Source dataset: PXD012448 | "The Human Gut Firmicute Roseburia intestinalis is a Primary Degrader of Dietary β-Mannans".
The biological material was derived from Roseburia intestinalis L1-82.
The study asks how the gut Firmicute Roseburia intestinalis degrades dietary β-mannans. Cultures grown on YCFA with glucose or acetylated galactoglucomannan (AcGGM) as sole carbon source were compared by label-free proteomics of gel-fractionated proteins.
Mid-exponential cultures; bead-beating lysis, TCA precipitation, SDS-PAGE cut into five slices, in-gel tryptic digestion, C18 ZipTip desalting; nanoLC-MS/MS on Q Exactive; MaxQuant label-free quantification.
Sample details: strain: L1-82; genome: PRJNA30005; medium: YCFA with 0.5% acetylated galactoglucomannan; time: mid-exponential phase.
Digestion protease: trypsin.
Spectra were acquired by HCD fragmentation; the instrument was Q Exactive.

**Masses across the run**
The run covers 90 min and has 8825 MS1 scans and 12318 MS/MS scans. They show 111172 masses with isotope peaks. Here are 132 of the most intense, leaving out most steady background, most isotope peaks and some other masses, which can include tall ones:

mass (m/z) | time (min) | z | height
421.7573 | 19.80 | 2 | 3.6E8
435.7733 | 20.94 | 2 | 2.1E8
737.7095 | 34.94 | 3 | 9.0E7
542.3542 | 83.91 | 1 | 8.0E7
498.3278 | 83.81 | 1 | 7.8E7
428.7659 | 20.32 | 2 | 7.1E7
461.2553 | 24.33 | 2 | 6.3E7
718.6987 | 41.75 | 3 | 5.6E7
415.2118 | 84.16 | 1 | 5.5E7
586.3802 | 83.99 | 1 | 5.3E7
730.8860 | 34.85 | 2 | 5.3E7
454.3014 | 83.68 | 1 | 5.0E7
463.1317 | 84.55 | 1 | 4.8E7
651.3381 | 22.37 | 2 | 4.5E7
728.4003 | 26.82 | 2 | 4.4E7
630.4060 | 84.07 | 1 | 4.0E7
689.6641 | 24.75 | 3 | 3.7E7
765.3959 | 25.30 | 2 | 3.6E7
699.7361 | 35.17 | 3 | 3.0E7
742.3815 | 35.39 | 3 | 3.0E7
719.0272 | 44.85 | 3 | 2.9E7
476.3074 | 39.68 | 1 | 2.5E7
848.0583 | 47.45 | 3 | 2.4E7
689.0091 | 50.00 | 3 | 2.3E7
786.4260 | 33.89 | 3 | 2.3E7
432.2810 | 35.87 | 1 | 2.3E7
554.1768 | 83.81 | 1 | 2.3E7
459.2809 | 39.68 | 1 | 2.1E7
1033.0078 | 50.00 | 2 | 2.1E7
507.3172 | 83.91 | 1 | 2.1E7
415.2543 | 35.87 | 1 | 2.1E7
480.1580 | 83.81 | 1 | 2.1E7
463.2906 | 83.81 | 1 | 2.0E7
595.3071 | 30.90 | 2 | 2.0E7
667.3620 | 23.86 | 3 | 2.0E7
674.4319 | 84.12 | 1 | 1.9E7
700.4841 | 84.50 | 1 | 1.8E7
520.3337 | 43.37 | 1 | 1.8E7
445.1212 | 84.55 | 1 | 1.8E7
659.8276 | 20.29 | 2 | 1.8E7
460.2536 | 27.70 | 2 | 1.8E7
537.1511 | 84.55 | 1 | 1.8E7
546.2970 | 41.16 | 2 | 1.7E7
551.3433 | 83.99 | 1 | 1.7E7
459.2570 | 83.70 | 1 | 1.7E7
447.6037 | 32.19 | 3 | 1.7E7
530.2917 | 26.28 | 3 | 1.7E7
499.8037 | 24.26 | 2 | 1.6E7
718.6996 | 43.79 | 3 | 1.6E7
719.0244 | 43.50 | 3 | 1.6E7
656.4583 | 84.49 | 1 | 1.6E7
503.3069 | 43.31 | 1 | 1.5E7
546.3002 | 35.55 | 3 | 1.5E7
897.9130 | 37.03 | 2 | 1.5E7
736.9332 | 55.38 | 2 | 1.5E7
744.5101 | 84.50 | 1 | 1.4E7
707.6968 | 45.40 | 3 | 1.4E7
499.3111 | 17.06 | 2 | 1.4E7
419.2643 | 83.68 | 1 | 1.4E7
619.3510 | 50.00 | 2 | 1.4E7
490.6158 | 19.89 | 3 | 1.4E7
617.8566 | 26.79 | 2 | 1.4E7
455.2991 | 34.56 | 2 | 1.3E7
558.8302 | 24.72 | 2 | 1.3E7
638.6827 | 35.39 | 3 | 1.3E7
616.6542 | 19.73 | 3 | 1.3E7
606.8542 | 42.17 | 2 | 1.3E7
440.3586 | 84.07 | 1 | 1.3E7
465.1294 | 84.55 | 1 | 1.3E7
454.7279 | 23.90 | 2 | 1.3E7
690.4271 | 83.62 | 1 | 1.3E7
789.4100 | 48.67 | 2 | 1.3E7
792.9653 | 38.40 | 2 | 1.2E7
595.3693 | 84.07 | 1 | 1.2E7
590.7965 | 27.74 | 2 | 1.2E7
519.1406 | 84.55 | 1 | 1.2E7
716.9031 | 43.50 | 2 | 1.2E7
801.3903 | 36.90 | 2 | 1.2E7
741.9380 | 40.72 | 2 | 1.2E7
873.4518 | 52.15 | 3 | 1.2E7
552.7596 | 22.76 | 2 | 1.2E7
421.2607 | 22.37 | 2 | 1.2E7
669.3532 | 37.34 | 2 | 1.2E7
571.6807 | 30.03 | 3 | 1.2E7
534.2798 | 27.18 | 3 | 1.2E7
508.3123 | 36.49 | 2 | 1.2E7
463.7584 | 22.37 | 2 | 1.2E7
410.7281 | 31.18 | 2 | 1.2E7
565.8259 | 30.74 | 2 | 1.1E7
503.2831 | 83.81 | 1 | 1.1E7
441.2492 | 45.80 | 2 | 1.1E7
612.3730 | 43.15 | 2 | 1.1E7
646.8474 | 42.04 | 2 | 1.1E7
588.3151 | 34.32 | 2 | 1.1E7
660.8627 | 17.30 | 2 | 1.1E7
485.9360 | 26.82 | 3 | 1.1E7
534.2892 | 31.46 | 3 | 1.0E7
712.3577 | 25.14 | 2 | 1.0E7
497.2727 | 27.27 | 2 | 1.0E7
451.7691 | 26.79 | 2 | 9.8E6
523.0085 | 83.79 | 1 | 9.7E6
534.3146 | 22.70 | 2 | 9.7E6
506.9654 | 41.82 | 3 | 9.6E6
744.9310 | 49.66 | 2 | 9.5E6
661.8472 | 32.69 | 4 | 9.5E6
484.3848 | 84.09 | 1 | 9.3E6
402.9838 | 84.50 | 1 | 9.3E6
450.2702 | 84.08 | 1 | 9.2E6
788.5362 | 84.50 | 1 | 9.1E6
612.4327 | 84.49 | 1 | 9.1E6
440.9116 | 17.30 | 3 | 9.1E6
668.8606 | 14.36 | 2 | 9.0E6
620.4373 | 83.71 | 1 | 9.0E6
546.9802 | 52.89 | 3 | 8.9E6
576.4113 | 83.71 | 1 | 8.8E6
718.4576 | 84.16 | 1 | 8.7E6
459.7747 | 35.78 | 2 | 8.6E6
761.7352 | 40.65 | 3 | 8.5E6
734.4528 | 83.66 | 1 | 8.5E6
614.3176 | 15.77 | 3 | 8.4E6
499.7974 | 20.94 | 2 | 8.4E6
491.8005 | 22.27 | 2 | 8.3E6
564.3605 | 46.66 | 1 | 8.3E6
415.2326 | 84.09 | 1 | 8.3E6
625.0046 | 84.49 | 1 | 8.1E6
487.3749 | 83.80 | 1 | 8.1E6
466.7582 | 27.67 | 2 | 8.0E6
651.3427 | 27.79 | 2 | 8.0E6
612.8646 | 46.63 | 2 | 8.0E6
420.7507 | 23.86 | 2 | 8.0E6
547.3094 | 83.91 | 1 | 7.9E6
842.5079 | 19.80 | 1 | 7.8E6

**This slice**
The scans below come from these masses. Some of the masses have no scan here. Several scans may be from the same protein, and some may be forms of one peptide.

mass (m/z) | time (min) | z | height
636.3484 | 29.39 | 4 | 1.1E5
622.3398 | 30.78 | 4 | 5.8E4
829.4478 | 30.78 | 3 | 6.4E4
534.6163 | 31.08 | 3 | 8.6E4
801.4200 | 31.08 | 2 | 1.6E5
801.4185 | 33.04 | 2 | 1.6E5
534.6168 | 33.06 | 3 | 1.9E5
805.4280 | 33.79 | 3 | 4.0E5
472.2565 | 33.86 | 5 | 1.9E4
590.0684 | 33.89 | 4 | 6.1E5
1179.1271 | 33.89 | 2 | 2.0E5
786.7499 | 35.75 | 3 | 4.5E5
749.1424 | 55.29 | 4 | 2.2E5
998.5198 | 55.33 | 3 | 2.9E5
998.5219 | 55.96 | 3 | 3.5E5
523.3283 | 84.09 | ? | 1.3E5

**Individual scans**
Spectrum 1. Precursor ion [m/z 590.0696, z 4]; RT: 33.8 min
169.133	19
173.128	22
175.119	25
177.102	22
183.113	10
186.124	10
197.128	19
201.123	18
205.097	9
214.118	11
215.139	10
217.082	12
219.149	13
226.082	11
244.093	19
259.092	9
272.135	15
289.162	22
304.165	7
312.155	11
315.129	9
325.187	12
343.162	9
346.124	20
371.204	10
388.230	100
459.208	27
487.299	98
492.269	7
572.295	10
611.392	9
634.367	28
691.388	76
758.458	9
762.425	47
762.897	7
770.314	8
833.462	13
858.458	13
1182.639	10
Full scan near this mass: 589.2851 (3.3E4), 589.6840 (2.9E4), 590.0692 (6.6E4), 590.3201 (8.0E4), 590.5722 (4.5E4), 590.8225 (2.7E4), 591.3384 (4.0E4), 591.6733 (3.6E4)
ID: ISEEIGKTPVQVNEAAGFVVNR [high, 99%]
Marked peaks:
- 169.133: PV-28 internal
- 173.128: a2
- 175.119: y1
- 177.102: GF-28 internal
- 183.113: b2-18
- 186.124: GK internal
- 197.128: PV internal
- 201.123: b2
- 205.097: GF internal
- 214.118: VN internal
- 217.082: SE internal
- 226.082: NE-18 internal
- 244.093: NE internal
- 259.092: EE internal
- 272.135: y2-17
- 289.162: y2
- 304.165: GFV internal
- 312.155: b3-18
- 315.129: NEA internal
- 325.187: PVQ internal
- 343.162: VNE internal
- 346.124: SEE internal
- 371.204: y3-17
- 388.230: y3
- 459.208: b4
- 487.299: y4
- 572.295: b5
- 634.367: y5
- 691.388: y6
- 762.425: y7
- 762.897: b14^2
- 833.462: y8
- 858.458: b8
- 1182.639: b11

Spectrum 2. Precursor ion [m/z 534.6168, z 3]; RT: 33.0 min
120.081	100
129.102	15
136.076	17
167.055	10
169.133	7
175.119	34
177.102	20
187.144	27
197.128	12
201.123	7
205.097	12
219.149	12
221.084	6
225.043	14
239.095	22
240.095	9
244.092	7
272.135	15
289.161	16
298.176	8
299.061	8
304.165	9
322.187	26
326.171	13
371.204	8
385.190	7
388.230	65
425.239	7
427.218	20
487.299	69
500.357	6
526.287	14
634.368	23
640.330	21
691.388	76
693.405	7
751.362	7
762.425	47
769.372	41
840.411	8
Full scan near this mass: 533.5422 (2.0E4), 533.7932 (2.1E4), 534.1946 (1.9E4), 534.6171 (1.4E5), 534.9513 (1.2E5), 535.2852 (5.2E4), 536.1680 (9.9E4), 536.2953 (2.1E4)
Relative to scan 1, the neutral mass is about 755.42 Da lighter. Recurring here: scan 1's y1, y2, y3, y4, y5, y6 and y7. Moved by the same mass: that scan's b11 to 427.218 (b4 here).
ID: TPVQ[Deamidated]VNEAAGFVVNR [fairly high, 95%]
Marked peaks:
- 120.081: imm. F
- 169.133: PV-28 internal
- 175.119: y1
- 177.102: GF-28 internal
- 197.128: PV internal
- 205.097: GF internal
- 244.092: NE internal
- 272.135: y2-17
- 289.161: y2
- 298.176: b3
- 304.165: GFV internal
- 326.171: PVQ[Deamidated] internal
- 371.204: y3-17
- 388.230: y3
- 425.239: PVQ[Deamidated]V internal
- 427.218: b4
- 487.299: y4
- 526.287: b5
- 634.368: y5
- 640.330: b6
- 691.388: y6
- 751.362: b7-18
- 762.425: y7
- 769.372: b7
- 840.411: b8

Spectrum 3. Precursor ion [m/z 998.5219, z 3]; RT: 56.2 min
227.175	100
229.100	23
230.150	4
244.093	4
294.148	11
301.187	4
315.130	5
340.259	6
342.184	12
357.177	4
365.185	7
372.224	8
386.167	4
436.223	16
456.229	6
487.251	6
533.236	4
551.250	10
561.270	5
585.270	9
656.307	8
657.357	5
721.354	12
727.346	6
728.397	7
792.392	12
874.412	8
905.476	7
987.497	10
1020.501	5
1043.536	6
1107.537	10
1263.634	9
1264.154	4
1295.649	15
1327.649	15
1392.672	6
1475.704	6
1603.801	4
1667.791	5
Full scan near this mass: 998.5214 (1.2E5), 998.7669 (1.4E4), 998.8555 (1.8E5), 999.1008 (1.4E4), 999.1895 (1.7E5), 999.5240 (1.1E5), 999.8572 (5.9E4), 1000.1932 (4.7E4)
ID: ILIPMINEAAFIKM[Oxidation]EGVSDIAGIDAAM[Oxidation]K [medium, 80%] / ILIPM[Oxidation]INEAAFIKMEGVSDIAGIDAAM[Oxidation]K [very low, 20%]
The peaks do not settle the modification site.
Marked peaks (top candidate):
- 227.175: b2
- 229.100: PM internal
- 230.150: y2-64
- 244.093: NE internal
- 294.148: y2
- 301.187: y3-64
- 315.130: NEA internal
- 340.259: b3
- 342.184: IPM internal
- 357.177: INE internal
- 365.185: y3
- 372.224: y4-64
- 386.167: NEAA internal
- 436.223: y4
- 456.229: PMIN internal
- 487.251: y5-64
- 533.236: y5-18
- 551.250: y5
- 585.270: PMINE internal
- 656.307: PMINEA internal
- 657.357: y7-64
- 721.354: y7
- 728.397: y8-64
- 792.392: y8
- 905.476: y9
- 1020.501: y10
- 1043.536: y11-64
- 1107.537: y11
- 1263.634: y13
- 1295.649: y25-64^2
- 1327.649: y25^2
- 1392.672: y14
- 1475.704: y15-64
- 1603.801: y16-64
- 1667.791: y16

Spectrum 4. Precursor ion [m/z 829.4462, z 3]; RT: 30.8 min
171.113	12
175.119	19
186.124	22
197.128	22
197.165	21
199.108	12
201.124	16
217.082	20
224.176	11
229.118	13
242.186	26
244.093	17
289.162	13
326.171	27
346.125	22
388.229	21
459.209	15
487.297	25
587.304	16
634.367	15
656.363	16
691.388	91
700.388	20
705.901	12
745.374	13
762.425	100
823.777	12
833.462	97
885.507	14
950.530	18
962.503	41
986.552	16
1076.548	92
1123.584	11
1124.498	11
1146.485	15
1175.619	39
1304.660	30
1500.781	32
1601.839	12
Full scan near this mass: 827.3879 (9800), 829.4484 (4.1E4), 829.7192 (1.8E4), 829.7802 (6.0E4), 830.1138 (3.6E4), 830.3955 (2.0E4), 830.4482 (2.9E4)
Relative to scan 2, this peptide measures about 884.49 Da heavier. Recurring here: scan 2's y1, y2, y3, y4, y5, y6 and y7.
ID: KISEEIGKTPVQ[Deamidated]VNEAAGFVVNR [high, 98%]
Marked peaks:
- 171.113: IG internal
- 175.119: y1
- 186.124: GK internal
- 197.128: PV internal
- 199.108: TP internal
- 201.124: IS internal
- 217.082: SE internal
- 224.176: b2-18
- 229.118: VQ[Deamidated] internal
- 242.186: b2
- 244.093: NE internal
- 289.162: y2
- 326.171: PVQ[Deamidated] internal
- 346.125: SEE internal
- 388.229: y3
- 459.209: ISEE internal
- 487.297: y4
- 587.304: b5
- 634.367: y5
- 656.363: b12^2
- 691.388: y6
- 700.388: b6
- 705.901: b13^2
- 762.425: y7
- 823.777: prec-17^3
- 833.462: y8
- 885.507: b8
- 962.503: y9
- 986.552: b9
- 1076.548: y10
- 1175.619: y11
- 1304.660: y12
- 1500.781: y14
- 1601.839: y15

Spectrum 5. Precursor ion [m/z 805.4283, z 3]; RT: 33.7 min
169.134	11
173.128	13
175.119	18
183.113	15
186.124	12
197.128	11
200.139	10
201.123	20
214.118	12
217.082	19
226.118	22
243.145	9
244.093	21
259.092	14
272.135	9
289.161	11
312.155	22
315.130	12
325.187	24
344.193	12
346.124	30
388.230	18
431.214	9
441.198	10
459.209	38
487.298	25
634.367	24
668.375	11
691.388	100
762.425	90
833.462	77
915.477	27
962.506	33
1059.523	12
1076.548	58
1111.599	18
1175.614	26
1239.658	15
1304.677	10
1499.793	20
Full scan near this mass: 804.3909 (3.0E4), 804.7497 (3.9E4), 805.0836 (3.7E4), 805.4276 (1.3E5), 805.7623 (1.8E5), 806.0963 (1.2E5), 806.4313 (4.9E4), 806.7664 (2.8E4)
Relative to scan 1, this peptide measures about 57.01 Da heavier. Recurring here: that scan's y1, y2, y3, y4, y5, y6, y7 and y8. Shifted by that mass: that scan's b8 to 915.477, b11 to 1239.658.
ID: ISEEIGK[Carbamidomethyl]TPVQVNEAAGFVVNR [medium, 70%]
Marked peaks:
- 169.134: PV-28 internal
- 173.128: a2
- 175.119: y1
- 183.113: b2-18
- 186.124: VN-28 internal
- 197.128: PV internal
- 201.123: b2
- 214.118: VN internal
- 217.082: SE internal
- 243.145: GK[Carbamidomethyl] internal
- 244.093: NE internal
- 259.092: EE internal
- 272.135: y2-17
- 289.161: y2
- 312.155: b3-18
- 315.130: NEA internal
- 325.187: PVQ internal
- 344.193: GK[Carbamidomethyl]T internal
- 346.124: SEE internal
- 388.230: y3
- 431.214: a4
- 441.198: b4-18
- 459.209: b4
- 487.298: y4
- 634.367: y5
- 691.388: y6
- 762.425: y7
- 833.462: y8
- 915.477: b8
- 962.506: y9
- 1059.523: y10-17
- 1076.548: y10
- 1111.599: b10
- 1175.614: y11
- 1239.658: b11
- 1499.793: y14

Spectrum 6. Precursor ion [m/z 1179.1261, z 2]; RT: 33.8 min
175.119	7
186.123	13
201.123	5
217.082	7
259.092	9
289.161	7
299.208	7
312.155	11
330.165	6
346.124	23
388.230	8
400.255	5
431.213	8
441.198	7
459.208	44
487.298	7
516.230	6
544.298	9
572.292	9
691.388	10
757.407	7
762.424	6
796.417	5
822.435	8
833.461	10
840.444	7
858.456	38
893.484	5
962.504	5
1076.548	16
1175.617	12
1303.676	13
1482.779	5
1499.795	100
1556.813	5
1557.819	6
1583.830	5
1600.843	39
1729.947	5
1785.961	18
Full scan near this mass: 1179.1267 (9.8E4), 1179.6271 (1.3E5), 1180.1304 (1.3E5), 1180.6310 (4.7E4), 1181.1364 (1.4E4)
The same neutral mass as scan 1, in a different charge state and at about the same time. Shared peaks include that scan's b8, y1, y2, y3, y4, y6, y7 and y8.
ID: ISEEIGKTPVQVNEAAGFVVNR [high, 99%]
Marked peaks:
- 175.119: y1
- 186.123: GK internal
- 201.123: b2
- 217.082: SE internal
- 259.092: EE internal
- 289.161: y2
- 299.208: IGK internal
- 312.155: b3-18
- 330.165: b3
- 346.124: SEE internal
- 388.230: y3
- 400.255: IGKT internal
- 431.213: a4
- 441.198: b4-18
- 459.208: b4
- 487.298: y4
- 544.298: a5
- 572.292: b5
- 691.388: y6
- 757.407: b7
- 762.424: y7
- 833.461: y8
- 840.444: b8-18
- 858.456: b8
- 893.484: y17^2
- 962.504: y9
- 1076.548: y10
- 1175.617: y11
- 1303.676: y12
- 1482.779: y14-17
- 1499.795: y14
- 1583.830: y15-17
- 1600.843: y15
- 1785.961: y17

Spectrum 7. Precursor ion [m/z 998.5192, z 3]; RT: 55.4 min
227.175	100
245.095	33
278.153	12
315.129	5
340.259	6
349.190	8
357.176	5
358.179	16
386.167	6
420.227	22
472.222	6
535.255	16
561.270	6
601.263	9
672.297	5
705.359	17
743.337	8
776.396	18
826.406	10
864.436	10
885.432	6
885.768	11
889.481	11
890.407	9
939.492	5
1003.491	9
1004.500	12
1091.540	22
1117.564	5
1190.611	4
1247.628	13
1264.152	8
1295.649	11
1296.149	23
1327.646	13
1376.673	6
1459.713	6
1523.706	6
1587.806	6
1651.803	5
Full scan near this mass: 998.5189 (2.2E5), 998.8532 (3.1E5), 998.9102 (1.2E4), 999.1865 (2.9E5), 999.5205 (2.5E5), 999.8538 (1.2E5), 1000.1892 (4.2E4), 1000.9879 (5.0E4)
ID: ILIPM[Oxidation]INEAAFIKM[Oxidation]EGVSDIAGIDAAMK [high, 99%]
Marked peaks:
- 227.175: b2
- 245.095: PM[Oxidation] internal
- 278.153: y2
- 315.129: NEA internal
- 340.259: b3
- 349.190: y3
- 357.176: INE internal
- 358.179: IPM[Oxidation] internal
- 386.167: NEAA internal
- 420.227: y4
- 472.222: PM[Oxidation]IN internal
- 535.255: y5
- 601.263: PM[Oxidation]INE internal
- 672.297: PM[Oxidation]INEA internal
- 705.359: y7
- 776.396: y8
- 826.406: y16^2
- 885.432: y25^3
- 885.768: y25^3 iso1
- 889.481: y9
- 1004.500: y10
- 1091.540: y11
- 1190.611: y12
- 1247.628: y13
- 1295.649: y25-64^2
- 1296.149: y25-64^2 iso1
- 1327.646: y25^2
- 1376.673: y14
- 1459.713: y15-64
- 1523.706: y15
- 1587.806: y16-64
- 1651.803: y16

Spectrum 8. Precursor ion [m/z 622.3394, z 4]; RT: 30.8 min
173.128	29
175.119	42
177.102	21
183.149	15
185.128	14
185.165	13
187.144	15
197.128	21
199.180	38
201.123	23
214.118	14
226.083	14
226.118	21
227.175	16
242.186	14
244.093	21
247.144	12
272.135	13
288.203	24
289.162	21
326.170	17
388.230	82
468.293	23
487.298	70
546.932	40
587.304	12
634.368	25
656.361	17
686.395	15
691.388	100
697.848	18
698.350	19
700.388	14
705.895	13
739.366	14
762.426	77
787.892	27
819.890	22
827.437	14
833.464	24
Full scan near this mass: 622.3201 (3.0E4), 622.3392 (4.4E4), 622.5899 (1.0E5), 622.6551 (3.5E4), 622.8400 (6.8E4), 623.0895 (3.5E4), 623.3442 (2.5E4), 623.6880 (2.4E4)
Same neutral mass as scan 4, at another charge and at about the same time. Recurring here: scan 4's y1, y2, y3, y4, y5, y6, y7 and y8.
ID: KISEEIGKTPVQ[Deamidated]VNEAAGFVVNR [fairly high, 90%]
Marked peaks:
- 173.128: IS-28 internal
- 175.119: y1
- 197.128: PV internal
- 201.123: IS internal
- 214.118: VN internal
- 226.083: NE-18 internal
- 242.186: b2
- 244.093: NE internal
- 247.144: FV internal
- 272.135: y2-17
- 289.162: y2
- 326.170: PVQ[Deamidated] internal
- 388.230: y3
- 487.298: y4
- 587.304: b5
- 634.368: y5
- 656.361: b12^2
- 691.388: y6
- 700.388: b6
- 705.895: b13^2
- 762.426: y7
- 827.437: b15^2
- 833.464: y8

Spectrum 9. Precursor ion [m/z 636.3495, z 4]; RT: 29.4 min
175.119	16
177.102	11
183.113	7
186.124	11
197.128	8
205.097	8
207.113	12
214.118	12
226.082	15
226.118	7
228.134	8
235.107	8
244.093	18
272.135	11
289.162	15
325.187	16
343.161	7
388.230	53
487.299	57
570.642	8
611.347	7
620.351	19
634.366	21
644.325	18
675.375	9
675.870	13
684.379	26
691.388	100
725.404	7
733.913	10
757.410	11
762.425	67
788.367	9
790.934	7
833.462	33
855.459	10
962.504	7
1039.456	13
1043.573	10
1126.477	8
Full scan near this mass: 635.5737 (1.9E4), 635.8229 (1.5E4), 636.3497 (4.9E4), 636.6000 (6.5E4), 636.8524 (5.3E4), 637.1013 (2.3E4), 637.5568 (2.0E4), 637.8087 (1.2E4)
Against scan 8, this peptide measures about 56.04 Da heavier. The peaks in common include that scan's y1, y2, y3, y4, y5, y6, y7 and y8. Moved by the same mass, divided by the ion's charge: that scan's b12^2 to 684.379, b13^2 to 733.913, b15^2 to 855.459.
ID: [Carbamidomethyl]-KISEEIGKTPVQVNEAAGFVVNR [low, 55%] / K[Carbamidomethyl]ISEEIGKTPVQVNEAAGFVVNR [very low, 30%]
The peaks do not settle the modification site.
Marked peaks (top candidate):
- 175.119: y1
- 177.102: GF-28 internal
- 186.124: b1
- 197.128: PV internal
- 205.097: GF internal
- 214.118: VN internal
- 226.082: NE-18 internal
- 228.134: VQ internal
- 244.093: NE internal
- 272.135: y2-17
- 289.162: y2
- 325.187: PVQ internal
- 343.161: VNE internal
- 388.230: y3
- 487.299: y4
- 570.642: b15^3
- 611.347: b11-18^2
- 620.351: b11^2
- 634.366: y5
- 644.325: b5
- 675.375: b12-18^2
- 675.870: b12-17^2
- 684.379: b12^2
- 691.388: y6
- 725.404: b13-17^2
- 733.913: b13^2
- 757.410: b6
- 762.425: y7
- 790.934: b14^2
- 833.462: y8
- 855.459: b15^2
- 962.504: y9
- 1043.573: b9

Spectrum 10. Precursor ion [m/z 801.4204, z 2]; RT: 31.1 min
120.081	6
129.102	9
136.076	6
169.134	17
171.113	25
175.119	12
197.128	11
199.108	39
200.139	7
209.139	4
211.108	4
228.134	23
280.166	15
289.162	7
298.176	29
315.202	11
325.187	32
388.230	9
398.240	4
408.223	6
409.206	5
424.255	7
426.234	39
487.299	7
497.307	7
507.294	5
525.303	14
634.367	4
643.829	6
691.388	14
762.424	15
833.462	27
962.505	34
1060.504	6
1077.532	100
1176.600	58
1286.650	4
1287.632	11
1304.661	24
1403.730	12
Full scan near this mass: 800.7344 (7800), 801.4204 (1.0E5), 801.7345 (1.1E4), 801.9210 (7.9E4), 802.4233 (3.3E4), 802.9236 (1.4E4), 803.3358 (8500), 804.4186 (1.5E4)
The same neutral mass as scan 2, in a different charge state, but 2 min earlier. A modification may sit on another residue here, which would move the fragments between the two sites. The peaks in common include that scan's b3, y1, y2, y3, y4, y5, y6 and y7.
ID: TPVQVN[Deamidated]EAAGFVVNR [high, 99%]
Marked peaks:
- 120.081: imm. F
- 169.134: PV-28 internal
- 171.113: a2
- 175.119: y1
- 197.128: PV internal
- 199.108: b2
- 200.139: VQ-28 internal
- 228.134: VQ internal
- 280.166: b3-18
- 289.162: y2
- 298.176: b3
- 325.187: PVQ internal
- 388.230: y3
- 398.240: a4
- 408.223: b4-18
- 409.206: b4-17
- 424.255: PVQV internal
- 426.234: b4
- 487.299: y4
- 497.307: a5
- 507.294: b5-18
- 525.303: b5
- 634.367: y5
- 643.829: y12-18^2
- 691.388: y6
- 762.424: y7
- 833.462: y8
- 962.505: y9
- 1060.504: y10-17
- 1077.532: y10
- 1176.600: y11
- 1286.650: y12-18
- 1287.632: y12-17
- 1304.661: y12
- 1403.730: y13

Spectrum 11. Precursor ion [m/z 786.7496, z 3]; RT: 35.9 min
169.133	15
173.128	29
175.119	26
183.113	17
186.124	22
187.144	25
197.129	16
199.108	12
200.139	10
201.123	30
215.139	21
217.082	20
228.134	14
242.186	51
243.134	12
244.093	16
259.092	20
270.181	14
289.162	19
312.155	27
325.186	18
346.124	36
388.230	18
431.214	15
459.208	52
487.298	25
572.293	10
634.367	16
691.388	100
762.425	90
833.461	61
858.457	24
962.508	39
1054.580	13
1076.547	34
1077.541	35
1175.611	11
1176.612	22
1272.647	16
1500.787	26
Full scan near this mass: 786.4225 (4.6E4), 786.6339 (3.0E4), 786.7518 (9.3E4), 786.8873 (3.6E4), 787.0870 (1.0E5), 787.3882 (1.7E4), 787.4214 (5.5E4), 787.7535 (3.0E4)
Relative to scan 1, this peptide measures about 0.98 Da heavier. Recurring here: that scan's y1, y2, y3, y4, y5, y6, y7 and y8.
ID: ISEEIGKTPVQVN[Deamidated]EAAGFVVNR [medium, 75%] / ISEEIGKTPVQ[Deamidated]VNEAAGFVVNR [very low, 20%]
The peaks do not settle the modification site.
Marked peaks (top candidate):
- 169.133: PV-28 internal
- 173.128: a2
- 175.119: y1
- 183.113: b2-18
- 186.124: GK internal
- 197.129: PV internal
- 199.108: TP internal
- 200.139: VQ-28 internal
- 201.123: b2
- 215.139: EI-28 internal
- 217.082: SE internal
- 228.134: VQ internal
- 243.134: EI internal
- 259.092: EE internal
- 289.162: y2
- 312.155: b3-18
- 325.186: PVQ internal
- 346.124: SEE internal
- 388.230: y3
- 431.214: a4
- 459.208: b4
- 487.298: y4
- 572.293: b5
- 634.367: y5
- 691.388: y6
- 762.425: y7
- 833.461: y8
- 858.457: b8
- 962.508: y9
- 1054.580: b10
- 1077.541: y10
- 1500.787: y14

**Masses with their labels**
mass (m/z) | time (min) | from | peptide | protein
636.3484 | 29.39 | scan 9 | [Carbamidomethyl]-KISEEIGKTPVQVNEAAGFVVNR (site uncertain) | hbd
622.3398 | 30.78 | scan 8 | KISEEIGKTPVQ[Deamidated]VNEAAGFVVNR | hbd
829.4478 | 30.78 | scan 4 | KISEEIGKTPVQ[Deamidated]VNEAAGFVVNR | hbd
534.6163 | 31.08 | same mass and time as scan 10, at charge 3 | TPVQVN[Deamidated]EAAGFVVNR | hbd
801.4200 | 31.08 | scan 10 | TPVQVN[Deamidated]EAAGFVVNR | hbd
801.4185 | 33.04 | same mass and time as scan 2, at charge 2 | TPVQ[Deamidated]VNEAAGFVVNR | hbd
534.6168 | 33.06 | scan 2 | TPVQ[Deamidated]VNEAAGFVVNR | hbd
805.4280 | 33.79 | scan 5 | ISEEIGK[Carbamidomethyl]TPVQVNEAAGFVVNR (uncertain) | hbd, if the peptide is right
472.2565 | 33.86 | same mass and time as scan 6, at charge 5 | ISEEIGKTPVQVNEAAGFVVNR | hbd
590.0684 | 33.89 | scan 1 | ISEEIGKTPVQVNEAAGFVVNR | hbd
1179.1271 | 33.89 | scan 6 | ISEEIGKTPVQVNEAAGFVVNR | hbd
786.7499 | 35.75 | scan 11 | ISEEIGKTPVQVN[Deamidated]EAAGFVVNR (site uncertain) | hbd
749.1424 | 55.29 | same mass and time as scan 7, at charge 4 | ILIPM[Oxidation]INEAAFIKM[Oxidation]EGVSDIAGIDAAMK | hbd
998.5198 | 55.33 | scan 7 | ILIPM[Oxidation]INEAAFIKM[Oxidation]EGVSDIAGIDAAMK | hbd
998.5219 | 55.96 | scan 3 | ILIPMINEAAFIKM[Oxidation]EGVSDIAGIDAAM[Oxidation]K (site uncertain) | hbd
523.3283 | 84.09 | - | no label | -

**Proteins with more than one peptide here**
- Scans 1, 2, 3, 4, 6, 7, 8, 9, 10 and 11: 4 peptides of 3-hydroxybutyryl-CoA dehydrogenase (hbd, A0AAQ2UA55). These scans cover residues 165-215 of its 290 residues. Scan 5 may belong here too.